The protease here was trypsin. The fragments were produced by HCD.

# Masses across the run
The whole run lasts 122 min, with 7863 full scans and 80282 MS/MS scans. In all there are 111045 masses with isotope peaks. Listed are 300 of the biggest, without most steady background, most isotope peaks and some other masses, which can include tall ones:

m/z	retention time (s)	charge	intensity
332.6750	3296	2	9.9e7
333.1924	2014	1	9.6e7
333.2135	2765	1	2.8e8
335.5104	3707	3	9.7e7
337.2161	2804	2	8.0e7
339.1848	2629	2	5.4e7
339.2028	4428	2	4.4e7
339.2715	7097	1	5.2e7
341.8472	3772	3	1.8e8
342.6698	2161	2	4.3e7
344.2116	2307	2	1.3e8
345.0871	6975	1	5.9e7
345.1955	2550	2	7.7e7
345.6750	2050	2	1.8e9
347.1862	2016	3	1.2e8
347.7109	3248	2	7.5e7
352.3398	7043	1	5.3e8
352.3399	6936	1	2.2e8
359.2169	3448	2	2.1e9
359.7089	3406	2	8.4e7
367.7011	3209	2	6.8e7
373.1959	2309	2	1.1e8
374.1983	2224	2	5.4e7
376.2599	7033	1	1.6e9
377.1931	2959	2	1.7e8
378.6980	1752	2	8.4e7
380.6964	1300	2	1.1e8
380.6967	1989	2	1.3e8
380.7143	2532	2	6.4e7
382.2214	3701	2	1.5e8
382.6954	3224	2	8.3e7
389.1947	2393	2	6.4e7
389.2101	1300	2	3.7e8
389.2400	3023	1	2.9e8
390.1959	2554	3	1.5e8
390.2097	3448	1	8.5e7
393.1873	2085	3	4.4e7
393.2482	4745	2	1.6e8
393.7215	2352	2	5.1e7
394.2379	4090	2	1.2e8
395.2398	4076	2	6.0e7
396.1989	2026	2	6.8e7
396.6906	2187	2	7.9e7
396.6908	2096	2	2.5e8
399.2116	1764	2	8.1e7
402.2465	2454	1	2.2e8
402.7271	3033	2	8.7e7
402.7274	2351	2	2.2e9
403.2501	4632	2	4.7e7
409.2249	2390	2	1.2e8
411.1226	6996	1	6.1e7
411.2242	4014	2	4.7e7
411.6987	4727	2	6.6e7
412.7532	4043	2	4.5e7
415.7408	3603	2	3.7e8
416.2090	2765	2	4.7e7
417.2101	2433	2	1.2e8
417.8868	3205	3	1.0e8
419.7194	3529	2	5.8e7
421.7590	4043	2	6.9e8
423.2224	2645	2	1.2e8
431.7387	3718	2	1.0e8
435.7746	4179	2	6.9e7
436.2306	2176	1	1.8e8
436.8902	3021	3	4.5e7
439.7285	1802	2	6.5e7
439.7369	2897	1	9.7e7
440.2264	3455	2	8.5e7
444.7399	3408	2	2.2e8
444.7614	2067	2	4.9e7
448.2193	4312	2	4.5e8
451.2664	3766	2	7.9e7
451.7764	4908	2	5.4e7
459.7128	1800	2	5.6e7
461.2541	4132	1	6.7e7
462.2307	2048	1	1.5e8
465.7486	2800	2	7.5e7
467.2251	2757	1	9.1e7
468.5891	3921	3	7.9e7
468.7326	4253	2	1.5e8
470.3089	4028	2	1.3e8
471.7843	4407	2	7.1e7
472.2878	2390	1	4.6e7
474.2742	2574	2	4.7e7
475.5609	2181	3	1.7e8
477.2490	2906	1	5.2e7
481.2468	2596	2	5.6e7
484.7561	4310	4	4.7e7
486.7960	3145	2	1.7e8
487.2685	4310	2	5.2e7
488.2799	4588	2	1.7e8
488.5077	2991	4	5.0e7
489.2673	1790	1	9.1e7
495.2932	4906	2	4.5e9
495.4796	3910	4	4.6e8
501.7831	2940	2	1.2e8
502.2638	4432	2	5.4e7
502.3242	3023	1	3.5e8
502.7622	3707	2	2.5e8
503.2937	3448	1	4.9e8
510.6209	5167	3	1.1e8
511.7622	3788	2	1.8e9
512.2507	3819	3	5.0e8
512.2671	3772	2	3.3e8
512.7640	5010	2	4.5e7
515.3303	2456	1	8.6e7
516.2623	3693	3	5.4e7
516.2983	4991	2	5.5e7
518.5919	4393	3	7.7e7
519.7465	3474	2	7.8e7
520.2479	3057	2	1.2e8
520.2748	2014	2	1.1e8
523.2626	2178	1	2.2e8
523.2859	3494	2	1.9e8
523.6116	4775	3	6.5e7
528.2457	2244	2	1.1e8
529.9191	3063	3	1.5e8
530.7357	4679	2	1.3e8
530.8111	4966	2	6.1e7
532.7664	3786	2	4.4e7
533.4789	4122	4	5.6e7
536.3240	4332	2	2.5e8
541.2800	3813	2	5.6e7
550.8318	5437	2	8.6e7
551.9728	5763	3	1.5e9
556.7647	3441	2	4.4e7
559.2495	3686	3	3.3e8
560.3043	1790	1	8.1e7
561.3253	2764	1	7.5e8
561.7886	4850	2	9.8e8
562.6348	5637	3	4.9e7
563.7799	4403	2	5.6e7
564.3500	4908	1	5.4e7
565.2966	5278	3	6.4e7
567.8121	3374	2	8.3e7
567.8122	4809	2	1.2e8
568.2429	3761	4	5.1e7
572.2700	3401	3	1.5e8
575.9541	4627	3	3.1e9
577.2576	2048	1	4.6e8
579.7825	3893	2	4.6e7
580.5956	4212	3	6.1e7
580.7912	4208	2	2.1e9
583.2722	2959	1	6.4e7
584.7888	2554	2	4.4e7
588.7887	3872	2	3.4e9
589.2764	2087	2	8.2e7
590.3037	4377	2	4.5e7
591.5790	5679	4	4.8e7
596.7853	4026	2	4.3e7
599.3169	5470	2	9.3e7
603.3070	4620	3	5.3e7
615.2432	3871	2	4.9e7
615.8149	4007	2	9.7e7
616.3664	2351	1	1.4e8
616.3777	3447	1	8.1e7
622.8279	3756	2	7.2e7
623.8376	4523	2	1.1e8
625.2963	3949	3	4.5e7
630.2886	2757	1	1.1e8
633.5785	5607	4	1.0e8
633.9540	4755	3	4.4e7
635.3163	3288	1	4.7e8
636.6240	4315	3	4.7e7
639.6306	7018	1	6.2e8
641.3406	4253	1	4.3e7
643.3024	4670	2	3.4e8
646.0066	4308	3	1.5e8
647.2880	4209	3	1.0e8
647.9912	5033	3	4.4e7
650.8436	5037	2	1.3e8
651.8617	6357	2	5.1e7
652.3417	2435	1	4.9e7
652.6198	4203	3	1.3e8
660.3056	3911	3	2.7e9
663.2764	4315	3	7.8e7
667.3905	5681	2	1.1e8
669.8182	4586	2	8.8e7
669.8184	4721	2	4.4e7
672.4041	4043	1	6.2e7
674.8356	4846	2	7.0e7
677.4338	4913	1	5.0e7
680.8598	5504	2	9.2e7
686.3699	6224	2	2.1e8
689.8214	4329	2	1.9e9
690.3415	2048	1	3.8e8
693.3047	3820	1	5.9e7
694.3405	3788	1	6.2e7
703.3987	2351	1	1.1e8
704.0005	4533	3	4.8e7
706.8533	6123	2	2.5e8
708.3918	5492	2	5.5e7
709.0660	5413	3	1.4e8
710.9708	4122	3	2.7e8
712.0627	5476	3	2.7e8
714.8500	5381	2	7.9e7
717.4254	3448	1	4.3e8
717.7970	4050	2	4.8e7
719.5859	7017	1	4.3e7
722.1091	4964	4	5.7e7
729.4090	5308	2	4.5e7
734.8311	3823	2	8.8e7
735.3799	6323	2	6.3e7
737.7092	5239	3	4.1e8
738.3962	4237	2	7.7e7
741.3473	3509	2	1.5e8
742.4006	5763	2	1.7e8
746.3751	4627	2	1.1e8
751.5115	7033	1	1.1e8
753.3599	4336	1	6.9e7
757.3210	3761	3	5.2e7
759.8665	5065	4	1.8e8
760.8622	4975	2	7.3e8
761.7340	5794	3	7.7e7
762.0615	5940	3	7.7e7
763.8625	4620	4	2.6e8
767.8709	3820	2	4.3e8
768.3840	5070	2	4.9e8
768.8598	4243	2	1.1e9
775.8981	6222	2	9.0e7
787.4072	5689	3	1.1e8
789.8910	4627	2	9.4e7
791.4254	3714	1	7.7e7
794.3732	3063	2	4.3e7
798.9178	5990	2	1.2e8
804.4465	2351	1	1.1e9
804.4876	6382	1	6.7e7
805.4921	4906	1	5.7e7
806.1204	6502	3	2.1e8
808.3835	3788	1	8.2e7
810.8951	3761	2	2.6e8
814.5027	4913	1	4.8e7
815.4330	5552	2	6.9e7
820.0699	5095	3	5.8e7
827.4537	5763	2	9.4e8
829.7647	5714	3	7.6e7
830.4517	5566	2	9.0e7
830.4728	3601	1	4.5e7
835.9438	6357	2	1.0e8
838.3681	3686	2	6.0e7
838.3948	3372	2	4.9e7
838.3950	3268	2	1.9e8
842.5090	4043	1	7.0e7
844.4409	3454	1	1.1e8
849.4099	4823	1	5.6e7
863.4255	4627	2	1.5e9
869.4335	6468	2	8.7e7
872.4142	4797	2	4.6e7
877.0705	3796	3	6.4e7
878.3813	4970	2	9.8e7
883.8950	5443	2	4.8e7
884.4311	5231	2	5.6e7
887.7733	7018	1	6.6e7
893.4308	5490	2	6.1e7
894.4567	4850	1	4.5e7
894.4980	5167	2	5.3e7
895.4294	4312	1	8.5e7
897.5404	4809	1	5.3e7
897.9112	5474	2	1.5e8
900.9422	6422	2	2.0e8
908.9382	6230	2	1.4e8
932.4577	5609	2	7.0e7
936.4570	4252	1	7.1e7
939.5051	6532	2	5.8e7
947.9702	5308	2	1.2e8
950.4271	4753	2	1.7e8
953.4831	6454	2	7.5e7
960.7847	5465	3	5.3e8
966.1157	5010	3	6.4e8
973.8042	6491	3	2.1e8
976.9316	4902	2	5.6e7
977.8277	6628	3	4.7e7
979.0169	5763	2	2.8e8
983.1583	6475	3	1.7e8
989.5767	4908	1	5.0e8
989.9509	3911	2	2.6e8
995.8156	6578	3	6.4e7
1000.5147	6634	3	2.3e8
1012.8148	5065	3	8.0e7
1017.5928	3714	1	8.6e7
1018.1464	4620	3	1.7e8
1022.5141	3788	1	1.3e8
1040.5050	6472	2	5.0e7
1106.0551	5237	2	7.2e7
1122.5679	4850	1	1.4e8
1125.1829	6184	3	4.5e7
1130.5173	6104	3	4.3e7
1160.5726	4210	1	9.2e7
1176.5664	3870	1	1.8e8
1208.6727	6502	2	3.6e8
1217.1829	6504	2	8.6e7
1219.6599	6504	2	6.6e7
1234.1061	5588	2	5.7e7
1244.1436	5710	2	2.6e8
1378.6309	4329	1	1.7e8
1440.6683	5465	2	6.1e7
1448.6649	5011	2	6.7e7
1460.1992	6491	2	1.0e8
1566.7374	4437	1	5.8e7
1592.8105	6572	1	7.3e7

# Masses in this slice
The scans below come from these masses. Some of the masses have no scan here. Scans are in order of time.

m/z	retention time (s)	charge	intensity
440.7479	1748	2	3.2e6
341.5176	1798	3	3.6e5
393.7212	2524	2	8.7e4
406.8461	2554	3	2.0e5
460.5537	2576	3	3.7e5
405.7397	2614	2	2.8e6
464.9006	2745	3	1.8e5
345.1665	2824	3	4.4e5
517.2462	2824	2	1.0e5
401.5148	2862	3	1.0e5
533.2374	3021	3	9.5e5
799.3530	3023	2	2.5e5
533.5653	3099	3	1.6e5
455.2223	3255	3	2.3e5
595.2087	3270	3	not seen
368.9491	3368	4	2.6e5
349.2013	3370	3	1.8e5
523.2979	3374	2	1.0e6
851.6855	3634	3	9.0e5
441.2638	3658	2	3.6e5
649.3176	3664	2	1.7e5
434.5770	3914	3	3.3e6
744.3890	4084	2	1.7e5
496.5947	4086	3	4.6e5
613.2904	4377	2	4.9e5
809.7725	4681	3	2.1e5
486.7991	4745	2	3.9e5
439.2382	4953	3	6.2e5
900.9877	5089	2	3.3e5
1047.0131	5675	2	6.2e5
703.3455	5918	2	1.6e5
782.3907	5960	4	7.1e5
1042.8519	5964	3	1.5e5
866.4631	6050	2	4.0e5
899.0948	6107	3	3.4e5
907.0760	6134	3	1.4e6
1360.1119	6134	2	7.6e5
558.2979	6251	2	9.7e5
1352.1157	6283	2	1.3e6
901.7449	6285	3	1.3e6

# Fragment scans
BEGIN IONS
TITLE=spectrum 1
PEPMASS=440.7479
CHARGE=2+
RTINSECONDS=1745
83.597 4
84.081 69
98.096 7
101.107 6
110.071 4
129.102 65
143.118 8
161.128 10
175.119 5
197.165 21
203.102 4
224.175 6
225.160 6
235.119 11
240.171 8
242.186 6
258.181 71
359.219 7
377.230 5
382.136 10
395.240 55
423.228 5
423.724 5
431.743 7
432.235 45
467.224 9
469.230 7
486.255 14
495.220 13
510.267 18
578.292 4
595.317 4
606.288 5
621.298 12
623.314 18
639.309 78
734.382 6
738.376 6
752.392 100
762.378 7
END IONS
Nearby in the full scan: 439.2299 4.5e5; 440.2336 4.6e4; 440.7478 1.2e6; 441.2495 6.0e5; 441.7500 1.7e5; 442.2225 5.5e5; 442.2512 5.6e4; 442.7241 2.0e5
Labelled peaks:
510.27,y5
639.31,y6
752.39,y7
242.19,b2
621.30,y6-H2O
734.38,y7-H2O
224.18,b2-H2O
225.16,b2-NH3
101.11,a1
431.74,p-H2O++
432.24,p-NH3++
84.08,imm. K-NH3
110.07,imm. H
Rank 1: KLESPVAH (fairly confident)

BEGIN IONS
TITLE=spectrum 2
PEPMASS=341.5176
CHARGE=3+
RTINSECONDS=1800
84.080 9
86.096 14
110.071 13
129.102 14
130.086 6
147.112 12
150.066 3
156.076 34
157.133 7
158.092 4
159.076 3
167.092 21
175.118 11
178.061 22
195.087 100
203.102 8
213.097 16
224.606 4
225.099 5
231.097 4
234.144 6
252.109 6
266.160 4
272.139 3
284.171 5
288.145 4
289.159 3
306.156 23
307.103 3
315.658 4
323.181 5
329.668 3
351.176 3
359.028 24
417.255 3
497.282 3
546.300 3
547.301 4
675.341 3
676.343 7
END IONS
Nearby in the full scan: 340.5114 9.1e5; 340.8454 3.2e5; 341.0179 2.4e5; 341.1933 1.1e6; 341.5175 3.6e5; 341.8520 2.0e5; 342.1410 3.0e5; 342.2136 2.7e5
Labelled peaks:
147.11,y1
234.14,y2
225.10,b2
129.10,y1-H2O
130.09,y1-NH3
84.08,imm. K-NH3
86.10,imm. L/I
110.07,imm. H
Rank 1: SHGGHTVISK (fairly confident)

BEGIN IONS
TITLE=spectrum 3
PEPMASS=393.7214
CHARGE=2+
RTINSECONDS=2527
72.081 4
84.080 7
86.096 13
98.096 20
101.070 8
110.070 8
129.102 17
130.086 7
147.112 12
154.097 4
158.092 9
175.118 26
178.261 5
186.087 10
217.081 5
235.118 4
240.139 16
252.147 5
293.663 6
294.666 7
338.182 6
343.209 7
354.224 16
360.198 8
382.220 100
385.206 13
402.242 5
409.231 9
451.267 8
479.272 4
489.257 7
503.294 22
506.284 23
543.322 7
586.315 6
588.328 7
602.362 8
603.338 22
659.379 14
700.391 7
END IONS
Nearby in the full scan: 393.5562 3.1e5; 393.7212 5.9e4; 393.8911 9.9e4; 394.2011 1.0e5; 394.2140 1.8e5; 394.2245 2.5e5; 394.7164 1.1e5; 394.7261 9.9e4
Labelled peaks:
147.11,y1
489.26,y5
586.32,y6
293.66,y6++
385.21,b4
129.10,y1-H2O
130.09,y1-NH3
84.08,imm. K-NH3
86.10,imm. L/I
Rank 1: ISPSAPSK (fairly confident)
Probably co-isolated: RGPAPPPPPHR (3+), giving y1 175.12, b4 382.22, y3 409.23, b5 479.27, y4 506.28

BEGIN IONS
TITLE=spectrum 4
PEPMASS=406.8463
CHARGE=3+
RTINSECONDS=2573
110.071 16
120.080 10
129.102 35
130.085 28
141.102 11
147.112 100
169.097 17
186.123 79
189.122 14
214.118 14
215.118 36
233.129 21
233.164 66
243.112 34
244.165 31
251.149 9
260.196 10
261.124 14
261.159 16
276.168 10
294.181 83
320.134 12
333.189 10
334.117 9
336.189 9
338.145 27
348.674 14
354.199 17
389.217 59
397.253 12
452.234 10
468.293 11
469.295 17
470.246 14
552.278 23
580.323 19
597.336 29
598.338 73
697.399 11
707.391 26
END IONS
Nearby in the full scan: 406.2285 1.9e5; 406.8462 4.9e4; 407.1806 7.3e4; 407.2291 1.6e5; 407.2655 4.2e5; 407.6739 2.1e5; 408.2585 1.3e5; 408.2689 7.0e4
Labelled peaks:
276.17,y2
333.19,y3
470.25,y4
348.67,y6++
261.12,b2
452.23,y4-H2O
243.11,b2-H2O
233.13,a2
110.07,imm. H
Rank 1: M[Oxidation]IM[Oxidation]DPEHGTR (fairly confident)

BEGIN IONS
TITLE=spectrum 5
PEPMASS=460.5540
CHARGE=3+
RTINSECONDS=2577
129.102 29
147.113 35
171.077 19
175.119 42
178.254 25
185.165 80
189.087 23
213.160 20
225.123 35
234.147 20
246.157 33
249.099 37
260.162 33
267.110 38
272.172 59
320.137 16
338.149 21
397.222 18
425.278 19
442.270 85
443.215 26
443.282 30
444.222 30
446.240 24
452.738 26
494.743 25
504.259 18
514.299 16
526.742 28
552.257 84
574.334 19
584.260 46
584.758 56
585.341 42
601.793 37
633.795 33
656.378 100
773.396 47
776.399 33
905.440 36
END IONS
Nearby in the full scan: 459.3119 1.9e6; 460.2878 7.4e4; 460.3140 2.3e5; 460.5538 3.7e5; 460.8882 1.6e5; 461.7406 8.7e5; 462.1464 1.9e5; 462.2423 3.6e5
Labelled peaks:
175.12,y1
246.16,y2
446.24,y4
574.33,y5
776.40,y7
905.44,y8
526.74,y9++
584.26,y10++
633.80,y11++
213.16,b2
444.22,y8-H2O++
494.74,y9-CH4SO++
552.26,y10-CH4SO++
601.79,y11-CH4SO++
185.17,a2
584.76,y10++ isotope
Rank 1: LVDM[Oxidation]ESDKAEAR (confident)

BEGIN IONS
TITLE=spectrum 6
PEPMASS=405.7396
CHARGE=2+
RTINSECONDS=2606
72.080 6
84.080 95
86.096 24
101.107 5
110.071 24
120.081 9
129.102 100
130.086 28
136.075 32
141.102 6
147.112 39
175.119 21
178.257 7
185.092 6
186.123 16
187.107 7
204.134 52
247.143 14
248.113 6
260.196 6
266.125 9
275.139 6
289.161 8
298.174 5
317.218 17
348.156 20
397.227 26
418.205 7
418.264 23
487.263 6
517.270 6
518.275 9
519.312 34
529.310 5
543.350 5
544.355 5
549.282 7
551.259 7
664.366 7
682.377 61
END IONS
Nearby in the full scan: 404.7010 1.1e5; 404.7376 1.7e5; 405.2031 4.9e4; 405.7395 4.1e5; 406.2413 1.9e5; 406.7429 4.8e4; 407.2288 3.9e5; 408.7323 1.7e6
Labelled peaks:
147.11,y1
204.13,y2
317.22,y3
418.26,y4
519.31,y5
682.38,y6
664.37,b6
129.10,y1-H2O
130.09,y1-NH3
186.12,y2-H2O
187.11,y2-NH3
275.14,b2-NH3
101.11,a1
397.23,p-NH3++
84.08,imm. K-NH3
86.10,imm. L/I
136.08,imm. Y
Rank 1: KYTTLGK (confident)

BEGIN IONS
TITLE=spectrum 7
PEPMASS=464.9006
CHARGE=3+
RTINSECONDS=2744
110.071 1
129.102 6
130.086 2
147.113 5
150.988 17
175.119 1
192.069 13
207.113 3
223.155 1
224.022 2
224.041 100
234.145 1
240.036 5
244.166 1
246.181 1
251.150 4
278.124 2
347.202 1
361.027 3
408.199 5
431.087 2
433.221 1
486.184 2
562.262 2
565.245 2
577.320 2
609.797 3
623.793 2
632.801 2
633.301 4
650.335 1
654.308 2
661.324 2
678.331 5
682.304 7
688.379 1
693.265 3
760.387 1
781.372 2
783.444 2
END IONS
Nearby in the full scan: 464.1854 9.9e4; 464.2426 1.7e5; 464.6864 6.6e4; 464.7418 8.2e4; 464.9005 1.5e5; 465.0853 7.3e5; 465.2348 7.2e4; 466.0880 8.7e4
Labelled peaks:
147.11,y1
661.32,y5
760.39,y6
433.22,b3
562.26,b4
633.30,b5
623.79,b10++
129.10,y1-H2O
130.09,y1-NH3
609.80,y10-H2O++
Rank 1: RFEEAVDRNEK (fairly confident)

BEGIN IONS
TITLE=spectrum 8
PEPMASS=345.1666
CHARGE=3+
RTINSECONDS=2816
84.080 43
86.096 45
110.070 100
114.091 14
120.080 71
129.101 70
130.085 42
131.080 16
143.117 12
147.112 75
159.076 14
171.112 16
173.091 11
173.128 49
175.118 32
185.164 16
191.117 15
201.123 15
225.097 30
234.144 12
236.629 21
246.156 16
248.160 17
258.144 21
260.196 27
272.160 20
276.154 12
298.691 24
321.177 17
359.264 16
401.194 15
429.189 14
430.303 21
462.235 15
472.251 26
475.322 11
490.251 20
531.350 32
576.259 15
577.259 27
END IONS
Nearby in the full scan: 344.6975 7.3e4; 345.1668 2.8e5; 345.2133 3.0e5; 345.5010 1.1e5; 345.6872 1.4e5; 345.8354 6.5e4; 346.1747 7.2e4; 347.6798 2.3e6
Labelled peaks:
147.11,y1
234.14,y2
321.18,y3
225.10,b2
429.19,b4
576.26,b5
129.10,y1-H2O
130.09,y1-NH3
401.19,a4
84.08,imm. K-NH3
110.07,imm. H
120.08,imm. F
Rank 1: HSGFFHSSK (confident)

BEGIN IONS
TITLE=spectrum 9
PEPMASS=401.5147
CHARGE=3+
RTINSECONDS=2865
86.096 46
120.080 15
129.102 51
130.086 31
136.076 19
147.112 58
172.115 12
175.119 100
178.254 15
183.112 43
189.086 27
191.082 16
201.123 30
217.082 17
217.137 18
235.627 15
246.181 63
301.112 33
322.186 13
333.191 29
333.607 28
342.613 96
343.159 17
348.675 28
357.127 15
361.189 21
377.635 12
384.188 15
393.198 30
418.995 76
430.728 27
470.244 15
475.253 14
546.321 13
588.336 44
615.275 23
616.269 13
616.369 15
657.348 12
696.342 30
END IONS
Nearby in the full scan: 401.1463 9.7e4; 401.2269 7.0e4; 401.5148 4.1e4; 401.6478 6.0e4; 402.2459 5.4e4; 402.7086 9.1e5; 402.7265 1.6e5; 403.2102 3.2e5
Compared with scan 4, the neutral mass is about 15.99 Da lighter. Recurring here: that scan's y3, y4 and y6++.
Labelled peaks:
175.12,y1
333.19,y3
470.24,y4
235.63,y4++
696.34,y6
348.68,y6++
217.14,a2
86.10,imm. L/I
Rank 1: MIM[Oxidation]DPEHGTR (tentative); M[Oxidation]IMDPEHGTR (doubtful)

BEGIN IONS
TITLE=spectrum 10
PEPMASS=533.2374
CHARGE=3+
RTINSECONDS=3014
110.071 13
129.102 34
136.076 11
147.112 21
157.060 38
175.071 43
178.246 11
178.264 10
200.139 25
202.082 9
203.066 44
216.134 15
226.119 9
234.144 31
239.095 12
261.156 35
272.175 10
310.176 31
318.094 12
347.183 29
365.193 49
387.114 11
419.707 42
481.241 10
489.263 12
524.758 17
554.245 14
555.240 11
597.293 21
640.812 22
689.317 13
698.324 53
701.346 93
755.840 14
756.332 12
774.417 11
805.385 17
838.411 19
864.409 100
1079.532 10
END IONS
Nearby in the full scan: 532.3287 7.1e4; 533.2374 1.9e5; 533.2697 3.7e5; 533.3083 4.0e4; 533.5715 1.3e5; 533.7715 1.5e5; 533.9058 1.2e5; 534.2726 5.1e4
Labelled peaks:
147.11,y1
310.18,y2
554.25,y4
864.41,y7
1079.53,y9
597.29,y10++
640.81,y11++
698.32,y12++
755.84,y13++
203.07,b2
318.09,b3
129.10,y1-H2O
689.32,y12-H2O++
387.11,b4-H2O
175.07,a2
202.08,internal SN
216.13,internal SK
555.24,internal PNVDE
136.08,imm. Y
Rank 1: SDDSNSKPNVDEYK (confident)
Probably co-isolated: NLHPDIDNK (2+), giving y2 261.16, b3 365.19, y4 489.26, y6 701.35, b7 805.39

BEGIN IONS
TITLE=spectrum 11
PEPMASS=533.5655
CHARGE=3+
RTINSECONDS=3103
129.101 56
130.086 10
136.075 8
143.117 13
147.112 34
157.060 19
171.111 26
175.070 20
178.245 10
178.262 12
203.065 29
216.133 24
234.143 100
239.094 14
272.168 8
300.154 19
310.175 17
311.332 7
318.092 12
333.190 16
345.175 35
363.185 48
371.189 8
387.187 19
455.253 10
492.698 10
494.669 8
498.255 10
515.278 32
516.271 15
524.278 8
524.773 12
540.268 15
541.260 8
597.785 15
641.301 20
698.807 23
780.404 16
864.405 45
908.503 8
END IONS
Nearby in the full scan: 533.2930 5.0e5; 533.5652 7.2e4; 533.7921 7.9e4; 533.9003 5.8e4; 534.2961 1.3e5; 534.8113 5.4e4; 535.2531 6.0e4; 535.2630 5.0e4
Relative to scan 10, the neutral mass is about 0.98 Da heavier. Recurring here: scan 10's b2, b3, y1, y2 and y7. Moved by the same mass, divided by the ion's charge: that scan's y10++ to 597.79, y11++ to 641.30, y12++ to 698.81.
Labelled peaks:
147.11,y1
310.18,y2
864.41,y7
540.27,y9++
597.79,y10++
641.30,y11++
698.81,y12++
203.07,b2
318.09,b3
129.10,y1-H2O
130.09,y1-NH3
175.07,a2
136.08,imm. Y
Rank 1: SDDSN[Deamidated]SKPNVDEYK (confident)

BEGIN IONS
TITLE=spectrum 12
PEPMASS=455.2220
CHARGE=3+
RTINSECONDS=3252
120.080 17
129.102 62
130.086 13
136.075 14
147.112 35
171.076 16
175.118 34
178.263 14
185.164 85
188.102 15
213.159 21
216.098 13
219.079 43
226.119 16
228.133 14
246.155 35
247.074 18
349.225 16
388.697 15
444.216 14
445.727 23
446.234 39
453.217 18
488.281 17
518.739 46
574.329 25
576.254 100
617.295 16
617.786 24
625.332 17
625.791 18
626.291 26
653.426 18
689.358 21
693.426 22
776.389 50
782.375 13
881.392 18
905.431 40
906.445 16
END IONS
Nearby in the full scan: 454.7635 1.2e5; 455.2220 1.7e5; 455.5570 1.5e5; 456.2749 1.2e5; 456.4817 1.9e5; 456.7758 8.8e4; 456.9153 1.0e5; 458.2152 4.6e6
Compared with scan 5, this peptide measures about 16.00 Da lighter. The peaks in common include scan 5's b2, y1, y2, y4, y5, y7 and y8. Shifted by that mass, divided by the ion's charge: that scan's y9++ to 518.74, y10++ to 576.25, y11++ to 625.79.
Labelled peaks:
175.12,y1
246.16,y2
188.10,y3++
446.23,y4
574.33,y5
689.36,y6
776.39,y7
388.70,y7++
905.43,y8
453.22,y8++
518.74,y9++
576.25,y10++
625.79,y11++
213.16,b2
444.22,y8-H2O++
185.16,a2
219.08,internal DM-CO
247.07,internal DM
626.29,y11++ isotope
Rank 1: LVDMESDKAEAR (confident)

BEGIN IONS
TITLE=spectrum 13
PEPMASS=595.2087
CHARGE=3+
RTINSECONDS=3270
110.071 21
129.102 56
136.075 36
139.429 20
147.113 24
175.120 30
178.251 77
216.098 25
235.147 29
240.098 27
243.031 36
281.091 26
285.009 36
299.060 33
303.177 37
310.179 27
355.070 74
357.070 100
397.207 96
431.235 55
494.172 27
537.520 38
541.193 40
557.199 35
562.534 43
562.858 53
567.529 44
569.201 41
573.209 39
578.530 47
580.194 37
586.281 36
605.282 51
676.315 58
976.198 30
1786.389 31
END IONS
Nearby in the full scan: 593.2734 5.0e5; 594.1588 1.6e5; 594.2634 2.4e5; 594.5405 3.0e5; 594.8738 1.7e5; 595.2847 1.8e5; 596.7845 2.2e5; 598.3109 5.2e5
Labelled peaks: nothing assigned
Rank 1: not identified

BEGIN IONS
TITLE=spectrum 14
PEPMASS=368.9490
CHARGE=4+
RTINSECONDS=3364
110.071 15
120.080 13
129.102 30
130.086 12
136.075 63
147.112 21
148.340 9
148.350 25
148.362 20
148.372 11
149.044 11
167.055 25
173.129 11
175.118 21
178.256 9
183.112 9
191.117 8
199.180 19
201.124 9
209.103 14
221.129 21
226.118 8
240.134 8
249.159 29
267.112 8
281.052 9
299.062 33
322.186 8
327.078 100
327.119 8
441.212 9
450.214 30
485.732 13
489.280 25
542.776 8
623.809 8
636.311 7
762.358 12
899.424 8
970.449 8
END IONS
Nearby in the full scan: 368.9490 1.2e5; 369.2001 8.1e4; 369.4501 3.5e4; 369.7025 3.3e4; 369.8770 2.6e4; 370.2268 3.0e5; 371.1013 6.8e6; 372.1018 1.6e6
Labelled peaks:
147.11,y1
762.36,y6
899.42,y7
450.21,y7++
970.45,y8
485.73,y8++
623.81,y10++
129.10,y1-H2O
130.09,y1-NH3
441.21,y7-H2O++
199.18,a2
322.19,internal LAH
110.07,imm. H
136.08,imm. Y
Rank 1: IIYLAHEDNKEK (fairly confident)

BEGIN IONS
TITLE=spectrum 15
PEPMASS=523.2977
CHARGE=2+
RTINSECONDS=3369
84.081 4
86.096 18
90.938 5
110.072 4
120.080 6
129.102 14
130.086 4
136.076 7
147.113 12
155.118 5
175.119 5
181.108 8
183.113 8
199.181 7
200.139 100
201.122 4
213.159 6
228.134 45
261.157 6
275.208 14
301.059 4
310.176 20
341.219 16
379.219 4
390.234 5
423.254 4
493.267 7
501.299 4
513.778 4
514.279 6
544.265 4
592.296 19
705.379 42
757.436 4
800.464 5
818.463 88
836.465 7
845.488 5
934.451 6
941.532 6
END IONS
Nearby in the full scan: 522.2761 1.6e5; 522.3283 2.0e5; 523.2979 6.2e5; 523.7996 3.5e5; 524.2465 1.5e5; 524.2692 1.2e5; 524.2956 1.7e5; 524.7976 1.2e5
Labelled peaks:
147.11,y1
275.21,y2
390.23,y3
592.30,y5
705.38,y6
818.46,y7
228.13,b2
341.22,b3
129.10,y1-H2O
130.09,y1-NH3
200.14,a2
183.11,internal LS-H2O
201.12,internal LS
84.08,imm. K-NH3
86.10,imm. L/I
Rank 1: NIILSDDKK (confident)

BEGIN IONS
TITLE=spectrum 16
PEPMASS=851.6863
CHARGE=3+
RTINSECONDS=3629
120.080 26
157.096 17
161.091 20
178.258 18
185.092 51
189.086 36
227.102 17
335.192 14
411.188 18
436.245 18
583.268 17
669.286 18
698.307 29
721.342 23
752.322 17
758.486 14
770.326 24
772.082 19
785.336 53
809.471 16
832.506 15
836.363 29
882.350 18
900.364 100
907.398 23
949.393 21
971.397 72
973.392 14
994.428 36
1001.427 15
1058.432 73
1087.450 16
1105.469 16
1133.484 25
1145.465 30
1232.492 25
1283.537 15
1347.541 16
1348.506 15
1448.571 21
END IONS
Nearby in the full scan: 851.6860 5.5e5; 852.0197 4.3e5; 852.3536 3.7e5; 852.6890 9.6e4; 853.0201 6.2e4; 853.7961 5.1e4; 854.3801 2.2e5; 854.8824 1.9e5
Labelled peaks: nothing assigned
Rank 1: no confident match

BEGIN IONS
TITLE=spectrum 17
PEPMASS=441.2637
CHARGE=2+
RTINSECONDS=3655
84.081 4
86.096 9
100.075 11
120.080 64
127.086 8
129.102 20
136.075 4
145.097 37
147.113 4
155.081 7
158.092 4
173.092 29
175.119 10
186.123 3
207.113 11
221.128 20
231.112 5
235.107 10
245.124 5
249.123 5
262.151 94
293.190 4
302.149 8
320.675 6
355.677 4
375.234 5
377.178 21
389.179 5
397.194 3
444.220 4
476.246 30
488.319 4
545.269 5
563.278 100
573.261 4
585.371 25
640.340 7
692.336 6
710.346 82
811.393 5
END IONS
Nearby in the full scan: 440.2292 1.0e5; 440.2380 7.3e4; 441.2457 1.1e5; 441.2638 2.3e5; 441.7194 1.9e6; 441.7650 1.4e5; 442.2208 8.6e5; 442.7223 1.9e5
Labelled peaks:
175.12,y1
262.15,y2
375.23,y3
488.32,y4
585.37,y5
293.19,y5++
158.09,y1-NH3
245.12,y2-NH3
377.18,b4-NH3
84.08,imm. K-NH3
86.10,imm. L/I
Rank 1: [Gln->pyro-Glu]-QGKPLLSR (confident)
Probably co-isolated: ATFSVDSR (2+), giving b2 173.09, y4 476.25, y5 563.28, y6 710.35, y7 811.39

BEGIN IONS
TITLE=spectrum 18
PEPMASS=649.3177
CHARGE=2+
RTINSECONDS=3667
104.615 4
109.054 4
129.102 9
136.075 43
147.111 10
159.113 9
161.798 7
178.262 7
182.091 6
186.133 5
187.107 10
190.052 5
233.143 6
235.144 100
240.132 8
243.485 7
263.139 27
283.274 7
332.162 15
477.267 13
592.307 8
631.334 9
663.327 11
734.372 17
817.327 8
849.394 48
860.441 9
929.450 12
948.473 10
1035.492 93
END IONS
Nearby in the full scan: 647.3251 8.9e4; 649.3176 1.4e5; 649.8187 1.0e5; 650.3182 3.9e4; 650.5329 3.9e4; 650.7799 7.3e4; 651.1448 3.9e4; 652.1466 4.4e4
Labelled peaks:
147.11,y1
477.27,y5
663.33,y7
734.37,y8
849.39,y9
948.47,y10
1035.49,y11
263.14,b2
129.10,y1-H2O
332.16,b3-H2O
235.14,a2
159.11,internal VS-CO
187.11,internal VS
136.08,imm. Y
Rank 1: YVSVDAADGSVSK (confident)

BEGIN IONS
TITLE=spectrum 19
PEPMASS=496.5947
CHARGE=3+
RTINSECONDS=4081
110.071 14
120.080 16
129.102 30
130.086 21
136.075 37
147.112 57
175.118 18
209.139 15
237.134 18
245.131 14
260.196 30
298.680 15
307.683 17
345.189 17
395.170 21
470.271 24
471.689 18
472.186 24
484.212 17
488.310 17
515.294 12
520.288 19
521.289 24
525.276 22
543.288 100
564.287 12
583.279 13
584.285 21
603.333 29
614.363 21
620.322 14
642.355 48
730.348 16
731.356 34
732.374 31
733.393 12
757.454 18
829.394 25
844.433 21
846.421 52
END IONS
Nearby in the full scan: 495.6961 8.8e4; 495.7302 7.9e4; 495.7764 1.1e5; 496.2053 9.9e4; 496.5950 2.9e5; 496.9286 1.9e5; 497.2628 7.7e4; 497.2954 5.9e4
Labelled peaks:
147.11,y1
260.20,y2
488.31,y4
603.33,y5
732.37,y6
846.42,y7
345.19,b3
543.29,b5
642.36,b6
129.10,y1-H2O
130.09,y1-NH3
829.39,y7-NH3
525.28,b5-H2O
515.29,a5
614.36,a6
Rank 1: STRPTVNEDDLLK (confident)

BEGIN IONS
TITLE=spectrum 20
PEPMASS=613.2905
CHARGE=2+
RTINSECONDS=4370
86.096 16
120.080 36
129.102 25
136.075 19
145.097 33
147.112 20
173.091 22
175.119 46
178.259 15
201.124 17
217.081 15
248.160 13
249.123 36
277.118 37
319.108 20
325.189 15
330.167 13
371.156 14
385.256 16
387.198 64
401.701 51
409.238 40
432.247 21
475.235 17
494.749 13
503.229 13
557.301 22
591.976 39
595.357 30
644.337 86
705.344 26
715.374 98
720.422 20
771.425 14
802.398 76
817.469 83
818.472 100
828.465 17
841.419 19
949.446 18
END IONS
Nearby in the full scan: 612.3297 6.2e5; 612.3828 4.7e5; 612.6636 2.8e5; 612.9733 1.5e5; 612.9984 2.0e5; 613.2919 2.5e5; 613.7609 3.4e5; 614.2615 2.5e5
Labelled peaks:
147.11,y1
248.16,y2
432.25,y4
705.34,y7
802.40,y8
401.70,y8++
949.45,y9
475.24,y9++
277.12,b2
129.10,y1-H2O
503.23,b4-H2O
249.12,a2
371.16,internal PSGE
120.08,imm. F
Rank 1: EFFPSGEPSTK (confident)

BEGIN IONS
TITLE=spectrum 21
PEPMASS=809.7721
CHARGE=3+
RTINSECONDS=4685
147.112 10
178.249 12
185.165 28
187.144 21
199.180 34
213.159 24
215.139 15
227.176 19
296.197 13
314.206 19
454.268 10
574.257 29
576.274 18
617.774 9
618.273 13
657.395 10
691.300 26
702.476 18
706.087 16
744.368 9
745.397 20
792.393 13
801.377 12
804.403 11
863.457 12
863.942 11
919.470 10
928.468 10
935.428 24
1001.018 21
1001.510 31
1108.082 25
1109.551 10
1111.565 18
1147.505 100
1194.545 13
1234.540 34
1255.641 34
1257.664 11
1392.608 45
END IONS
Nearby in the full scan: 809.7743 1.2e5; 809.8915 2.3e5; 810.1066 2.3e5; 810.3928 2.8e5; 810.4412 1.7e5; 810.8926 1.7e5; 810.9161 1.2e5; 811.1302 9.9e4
Labelled peaks:
147.11,y1
657.40,y6
1255.64,y11
863.46,y15++
1001.02,y17++
1108.08,y19++
213.16,b2
314.21,b3
296.20,b3-H2O
185.17,a2
454.27,internal PIDK
Rank 1: VLTLFQVDQKPSNYHGPIDKK (fairly confident)

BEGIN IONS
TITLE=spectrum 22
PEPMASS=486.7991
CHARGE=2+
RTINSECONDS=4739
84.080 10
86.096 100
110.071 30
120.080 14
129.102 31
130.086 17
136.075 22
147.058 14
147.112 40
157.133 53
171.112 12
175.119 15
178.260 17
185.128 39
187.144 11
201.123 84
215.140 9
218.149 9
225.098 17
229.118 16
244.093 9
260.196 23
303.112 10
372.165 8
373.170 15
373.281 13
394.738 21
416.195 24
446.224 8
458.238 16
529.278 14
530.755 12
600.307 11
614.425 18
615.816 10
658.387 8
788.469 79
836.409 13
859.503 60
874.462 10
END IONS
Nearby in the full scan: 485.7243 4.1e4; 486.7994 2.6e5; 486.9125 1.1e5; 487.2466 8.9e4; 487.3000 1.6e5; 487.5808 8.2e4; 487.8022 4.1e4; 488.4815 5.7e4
Labelled peaks:
147.11,y1
260.20,y2
373.28,y3
614.43,y5
788.47,y6
394.74,y6++
859.50,y7
185.13,b2
129.10,y1-H2O
130.09,y1-NH3
157.13,a2
303.11,internal C[+71.0371]Q
416.20,internal C[+71.0371]QL
529.28,internal C[+71.0371]QLI
84.08,imm. K-NH3
86.10,imm. L/I
Rank 1: LAC[+71.0371]QLILK (fairly confident)

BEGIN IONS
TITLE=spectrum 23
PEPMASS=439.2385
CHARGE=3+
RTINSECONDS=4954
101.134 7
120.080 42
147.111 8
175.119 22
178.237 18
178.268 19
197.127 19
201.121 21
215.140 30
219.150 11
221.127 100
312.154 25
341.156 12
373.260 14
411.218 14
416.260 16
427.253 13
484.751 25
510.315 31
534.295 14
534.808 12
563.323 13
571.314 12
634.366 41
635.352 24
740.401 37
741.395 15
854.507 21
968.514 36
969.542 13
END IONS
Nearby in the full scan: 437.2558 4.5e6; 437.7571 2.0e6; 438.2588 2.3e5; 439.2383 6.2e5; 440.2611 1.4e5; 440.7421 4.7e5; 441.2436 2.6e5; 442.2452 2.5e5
Labelled peaks:
175.12,y1
373.26,y3
510.32,y4
740.40,y6
427.25,y7++
968.51,y8
534.30,y9++
221.13,a2
197.13,internal LT-H2O
215.14,internal LT
120.08,imm. F
Rank 1: TFVDLTEHVVR (confident)

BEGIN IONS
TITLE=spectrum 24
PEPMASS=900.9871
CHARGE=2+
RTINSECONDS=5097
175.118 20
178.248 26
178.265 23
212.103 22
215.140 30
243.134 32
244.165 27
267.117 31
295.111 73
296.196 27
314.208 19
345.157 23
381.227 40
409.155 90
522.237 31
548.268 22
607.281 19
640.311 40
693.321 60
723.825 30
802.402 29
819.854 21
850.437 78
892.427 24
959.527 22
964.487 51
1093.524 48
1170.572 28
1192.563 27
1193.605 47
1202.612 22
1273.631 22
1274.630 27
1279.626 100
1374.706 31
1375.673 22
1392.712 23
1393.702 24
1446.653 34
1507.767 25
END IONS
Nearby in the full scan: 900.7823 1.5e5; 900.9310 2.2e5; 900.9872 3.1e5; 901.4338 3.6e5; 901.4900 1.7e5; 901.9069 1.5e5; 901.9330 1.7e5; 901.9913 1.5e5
Labelled peaks:
548.27,y5
959.53,y9
1202.61,y11
1273.63,y12
1374.71,y13
314.21,b3
296.20,b3-H2O
1274.63,y12 isotope
Rank 1: LVTITANEAQVLNSAEK (fairly confident)

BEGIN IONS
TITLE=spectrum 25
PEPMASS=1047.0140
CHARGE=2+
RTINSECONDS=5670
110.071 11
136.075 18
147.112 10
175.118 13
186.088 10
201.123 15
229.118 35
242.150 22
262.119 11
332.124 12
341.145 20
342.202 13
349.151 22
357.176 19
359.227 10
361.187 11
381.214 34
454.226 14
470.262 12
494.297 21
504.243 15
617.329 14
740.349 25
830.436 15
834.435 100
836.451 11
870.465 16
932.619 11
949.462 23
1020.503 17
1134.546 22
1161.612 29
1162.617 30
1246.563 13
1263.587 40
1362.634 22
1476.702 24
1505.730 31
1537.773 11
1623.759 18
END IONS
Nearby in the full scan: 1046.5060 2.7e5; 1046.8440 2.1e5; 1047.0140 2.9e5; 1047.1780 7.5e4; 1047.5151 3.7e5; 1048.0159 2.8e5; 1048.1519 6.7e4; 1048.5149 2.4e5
Labelled peaks:
147.11,y1
381.21,y3
494.30,y4
834.44,y7
949.46,y8
1020.50,y9
1134.55,y10
1263.59,y11
1476.70,y13
1623.76,y14
229.12,b2
342.20,b3
470.26,b4
617.33,b5
830.44,b7
1246.56,y11-NH3
201.12,a2
186.09,internal NA
242.15,internal LQ
262.12,internal FN
341.15,internal PNE
357.18,internal DLQ
361.19,internal FNV
454.23,internal PNEI
504.24,internal DLQF
136.08,imm. Y
Rank 1: IDLQFNVENADPNEIAYK (confident)

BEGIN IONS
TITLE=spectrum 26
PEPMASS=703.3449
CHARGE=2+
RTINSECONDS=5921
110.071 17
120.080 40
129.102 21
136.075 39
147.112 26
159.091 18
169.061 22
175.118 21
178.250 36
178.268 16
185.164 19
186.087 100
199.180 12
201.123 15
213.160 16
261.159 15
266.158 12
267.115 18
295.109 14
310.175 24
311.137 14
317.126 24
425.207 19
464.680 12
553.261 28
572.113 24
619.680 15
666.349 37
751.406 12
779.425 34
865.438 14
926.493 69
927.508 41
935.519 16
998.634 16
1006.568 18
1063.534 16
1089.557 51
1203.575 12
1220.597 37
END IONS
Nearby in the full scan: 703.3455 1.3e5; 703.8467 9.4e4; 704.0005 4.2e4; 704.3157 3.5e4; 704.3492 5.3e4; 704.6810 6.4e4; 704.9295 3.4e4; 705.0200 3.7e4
Labelled peaks:
147.11,y1
310.18,y2
425.21,y3
553.26,y4
666.35,y5
779.43,y6
926.49,y7
1089.56,y8
1220.60,y9
186.09,b2
317.13,b3
129.10,y1-H2O
1203.58,y9-NH3
169.06,b2-NH3
261.16,internal FI
267.12,internal MY-CO
295.11,internal MY
311.14,internal YF
120.08,imm. F
136.08,imm. Y
Rank 1: GQMYFILQDYK (confident)

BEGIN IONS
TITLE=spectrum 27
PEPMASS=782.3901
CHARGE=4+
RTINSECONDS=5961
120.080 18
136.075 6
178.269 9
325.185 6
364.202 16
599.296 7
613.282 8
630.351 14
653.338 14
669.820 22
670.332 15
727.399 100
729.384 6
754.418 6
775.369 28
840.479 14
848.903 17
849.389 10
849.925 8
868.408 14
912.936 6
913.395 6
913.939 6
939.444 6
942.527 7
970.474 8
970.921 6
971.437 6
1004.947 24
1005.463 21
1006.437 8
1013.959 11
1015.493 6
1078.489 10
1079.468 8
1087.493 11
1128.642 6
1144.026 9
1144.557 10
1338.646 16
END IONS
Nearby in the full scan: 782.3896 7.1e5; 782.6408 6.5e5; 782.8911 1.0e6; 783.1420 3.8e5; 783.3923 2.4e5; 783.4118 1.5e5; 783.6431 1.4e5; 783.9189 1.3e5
Labelled peaks:
630.35,y6
727.40,y7
364.20,y7++
840.48,y8
613.28,b10++
1338.65,b11
669.82,b11++
775.37,b13++
848.90,b14++
912.94,b15++
1013.96,b17++
1087.49,b18++
1144.03,b19++
1078.49,b9-H2O
1079.47,b9-NH3
1004.95,b17-H2O++
1005.46,b17-NH3++
325.19,internal LPN
120.08,imm. F
Rank 1: TNERDEIHTELPNFQDSFLIPPGVETK (fairly confident)

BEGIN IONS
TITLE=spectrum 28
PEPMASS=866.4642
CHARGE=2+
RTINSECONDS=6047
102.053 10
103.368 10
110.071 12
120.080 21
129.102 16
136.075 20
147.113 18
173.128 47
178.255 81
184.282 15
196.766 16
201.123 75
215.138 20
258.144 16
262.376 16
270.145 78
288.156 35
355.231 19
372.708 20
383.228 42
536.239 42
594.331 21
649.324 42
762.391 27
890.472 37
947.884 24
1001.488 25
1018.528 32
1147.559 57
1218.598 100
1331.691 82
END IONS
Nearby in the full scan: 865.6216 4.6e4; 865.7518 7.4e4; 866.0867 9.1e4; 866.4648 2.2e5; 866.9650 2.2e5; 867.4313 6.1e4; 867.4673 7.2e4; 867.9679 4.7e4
Labelled peaks:
147.11,y1
536.24,y4
649.32,y5
890.47,y7
1018.53,y8
1147.56,y9
1218.60,y10
1331.69,y11
201.12,b2
288.16,b3
129.10,y1-H2O
258.14,y2-H2O
270.15,b3-H2O
383.23,b4-H2O
173.13,a2
Rank 1: SLSILAEQQLIEMEK (confident)

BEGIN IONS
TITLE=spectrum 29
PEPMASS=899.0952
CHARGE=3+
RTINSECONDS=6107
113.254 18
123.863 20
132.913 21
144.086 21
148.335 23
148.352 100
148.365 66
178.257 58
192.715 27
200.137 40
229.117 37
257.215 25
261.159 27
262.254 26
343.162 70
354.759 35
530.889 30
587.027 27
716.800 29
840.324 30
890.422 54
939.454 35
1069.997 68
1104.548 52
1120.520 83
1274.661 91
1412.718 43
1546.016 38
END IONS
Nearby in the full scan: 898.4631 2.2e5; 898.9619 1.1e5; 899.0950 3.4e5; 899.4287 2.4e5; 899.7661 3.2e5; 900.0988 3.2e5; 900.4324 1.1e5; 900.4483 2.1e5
Labelled peaks:
890.42,y8
1104.55,y10
1274.66,y12
939.45,y17++
1070.00,y19++
1120.52,y20++
229.12,b2
343.16,b3
Rank 1: LDNLTSC[+71.0371]FTSMHGLTLAADTEIDR (fairly confident)

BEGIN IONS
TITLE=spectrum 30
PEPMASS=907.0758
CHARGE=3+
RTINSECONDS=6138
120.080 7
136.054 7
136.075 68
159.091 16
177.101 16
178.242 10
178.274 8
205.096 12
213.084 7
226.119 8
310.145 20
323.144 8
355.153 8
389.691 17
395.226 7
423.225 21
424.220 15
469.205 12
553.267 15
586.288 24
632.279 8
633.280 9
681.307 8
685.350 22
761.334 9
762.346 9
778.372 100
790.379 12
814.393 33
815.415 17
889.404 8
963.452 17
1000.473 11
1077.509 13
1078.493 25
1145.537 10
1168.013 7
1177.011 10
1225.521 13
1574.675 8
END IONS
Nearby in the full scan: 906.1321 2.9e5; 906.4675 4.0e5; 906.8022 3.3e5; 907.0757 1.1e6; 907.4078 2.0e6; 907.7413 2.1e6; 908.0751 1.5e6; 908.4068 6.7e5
Labelled peaks:
424.22,y3
553.27,y4
778.37,y6
389.69,y6++
963.45,y8
1077.51,y9
205.10,b2
790.38,b7
889.40,y7-NH3
1168.01,y19-NH3++
177.10,a2
226.12,internal QP
423.23,internal PPDI
469.21,internal PQEN
586.29,internal PPDIY
120.08,imm. F
136.08,imm. Y
159.09,imm. W
Rank 1: GFYPPDIYVEWQM[Oxidation]NGQPQENYK (fairly confident)

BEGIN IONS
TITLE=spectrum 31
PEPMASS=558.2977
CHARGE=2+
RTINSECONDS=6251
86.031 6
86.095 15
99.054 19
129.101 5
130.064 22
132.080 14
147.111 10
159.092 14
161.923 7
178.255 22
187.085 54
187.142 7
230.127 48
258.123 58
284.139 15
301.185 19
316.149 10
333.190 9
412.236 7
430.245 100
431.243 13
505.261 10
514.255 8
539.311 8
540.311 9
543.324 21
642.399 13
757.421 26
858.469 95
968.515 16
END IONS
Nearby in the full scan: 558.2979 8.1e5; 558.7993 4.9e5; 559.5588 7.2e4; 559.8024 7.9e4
Labelled peaks:
147.11,y1
333.19,y2
430.25,y3
543.32,y4
642.40,y5
757.42,y6
858.47,y7
258.12,b2
129.10,y1-H2O
230.13,a2
284.14,internal PW
316.15,internal TDV
86.10,imm. L/I
159.09,imm. W
Rank 1: AWTDVLPWK (confident)

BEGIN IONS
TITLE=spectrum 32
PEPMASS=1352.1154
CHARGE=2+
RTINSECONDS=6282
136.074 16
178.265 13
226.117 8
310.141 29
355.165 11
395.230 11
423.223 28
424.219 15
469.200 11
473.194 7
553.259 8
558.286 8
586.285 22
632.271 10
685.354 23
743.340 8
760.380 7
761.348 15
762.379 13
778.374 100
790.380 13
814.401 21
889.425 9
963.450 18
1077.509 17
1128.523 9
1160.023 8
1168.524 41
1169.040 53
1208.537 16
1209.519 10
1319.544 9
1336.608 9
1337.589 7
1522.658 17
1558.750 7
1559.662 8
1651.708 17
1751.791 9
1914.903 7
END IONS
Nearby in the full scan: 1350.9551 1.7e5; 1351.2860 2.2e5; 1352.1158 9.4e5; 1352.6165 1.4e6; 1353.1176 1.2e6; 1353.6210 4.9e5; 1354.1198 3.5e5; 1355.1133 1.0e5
Relative to scan 30, the neutral mass is about 15.99 Da lighter. Recurring here: scan 30's b7, y3, y4, y6, y8 and y9.
Labelled peaks:
424.22,y3
553.26,y4
778.37,y6
963.45,y8
1077.51,y9
1208.54,y10
1336.61,y11
1522.66,y12
1651.71,y13
1168.52,y19++
790.38,b7
761.35,y6-NH3
1319.54,y11-NH3
1160.02,y19-NH3++
762.38,a7
226.12,internal QP
310.14,internal PPD
423.22,internal PPDI
469.20,internal PQEN
586.29,internal PPDIY
632.27,internal PQENY
685.35,internal PPDIYV
136.07,imm. Y
Rank 1: GFYPPDIYVEWQMNGQPQENYK (confident)

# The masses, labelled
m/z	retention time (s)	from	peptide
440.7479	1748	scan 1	KLESPVAH
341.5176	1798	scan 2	SHGGHTVISK
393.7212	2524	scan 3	ISPSAPSK
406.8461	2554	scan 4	M[Oxidation]IM[Oxidation]DPEHGTR
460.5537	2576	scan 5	LVDM[Oxidation]ESDKAEAR
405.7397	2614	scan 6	KYTTLGK
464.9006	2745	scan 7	RFEEAVDRNEK
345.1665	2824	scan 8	HSGFFHSSK
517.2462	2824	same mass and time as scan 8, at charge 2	HSGFFHSSK
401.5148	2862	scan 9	MIM[Oxidation]DPEHGTR (site uncertain)
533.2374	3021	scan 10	SDDSNSKPNVDEYK
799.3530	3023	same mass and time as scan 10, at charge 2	SDDSNSKPNVDEYK
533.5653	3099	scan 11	SDDSN[Deamidated]SKPNVDEYK
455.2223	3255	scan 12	LVDMESDKAEAR
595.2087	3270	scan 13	no label
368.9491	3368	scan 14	IIYLAHEDNKEK
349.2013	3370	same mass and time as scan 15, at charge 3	NIILSDDKK
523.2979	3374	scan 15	NIILSDDKK
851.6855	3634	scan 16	no label
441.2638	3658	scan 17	[Gln->pyro-Glu]-QGKPLLSR
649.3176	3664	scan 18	YVSVDAADGSVSK
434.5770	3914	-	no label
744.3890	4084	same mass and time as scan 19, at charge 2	STRPTVNEDDLLK
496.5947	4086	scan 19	STRPTVNEDDLLK
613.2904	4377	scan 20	EFFPSGEPSTK
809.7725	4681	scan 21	VLTLFQVDQKPSNYHGPIDKK
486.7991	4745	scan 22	LAC[+71.0371]QLILK
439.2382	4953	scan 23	TFVDLTEHVVR
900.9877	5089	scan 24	LVTITANEAQVLNSAEK
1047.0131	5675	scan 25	IDLQFNVENADPNEIAYK
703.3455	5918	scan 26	GQMYFILQDYK
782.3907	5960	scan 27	TNERDEIHTELPNFQDSFLIPPGVETK
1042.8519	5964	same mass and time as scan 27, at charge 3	TNERDEIHTELPNFQDSFLIPPGVETK
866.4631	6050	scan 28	SLSILAEQQLIEMEK
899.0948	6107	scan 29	LDNLTSC[+71.0371]FTSMHGLTLAADTEIDR
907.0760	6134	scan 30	GFYPPDIYVEWQM[Oxidation]NGQPQENYK
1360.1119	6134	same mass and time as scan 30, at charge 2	GFYPPDIYVEWQM[Oxidation]NGQPQENYK
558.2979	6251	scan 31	AWTDVLPWK
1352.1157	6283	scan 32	GFYPPDIYVEWQMNGQPQENYK
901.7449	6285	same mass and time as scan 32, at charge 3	GFYPPDIYVEWQMNGQPQENYK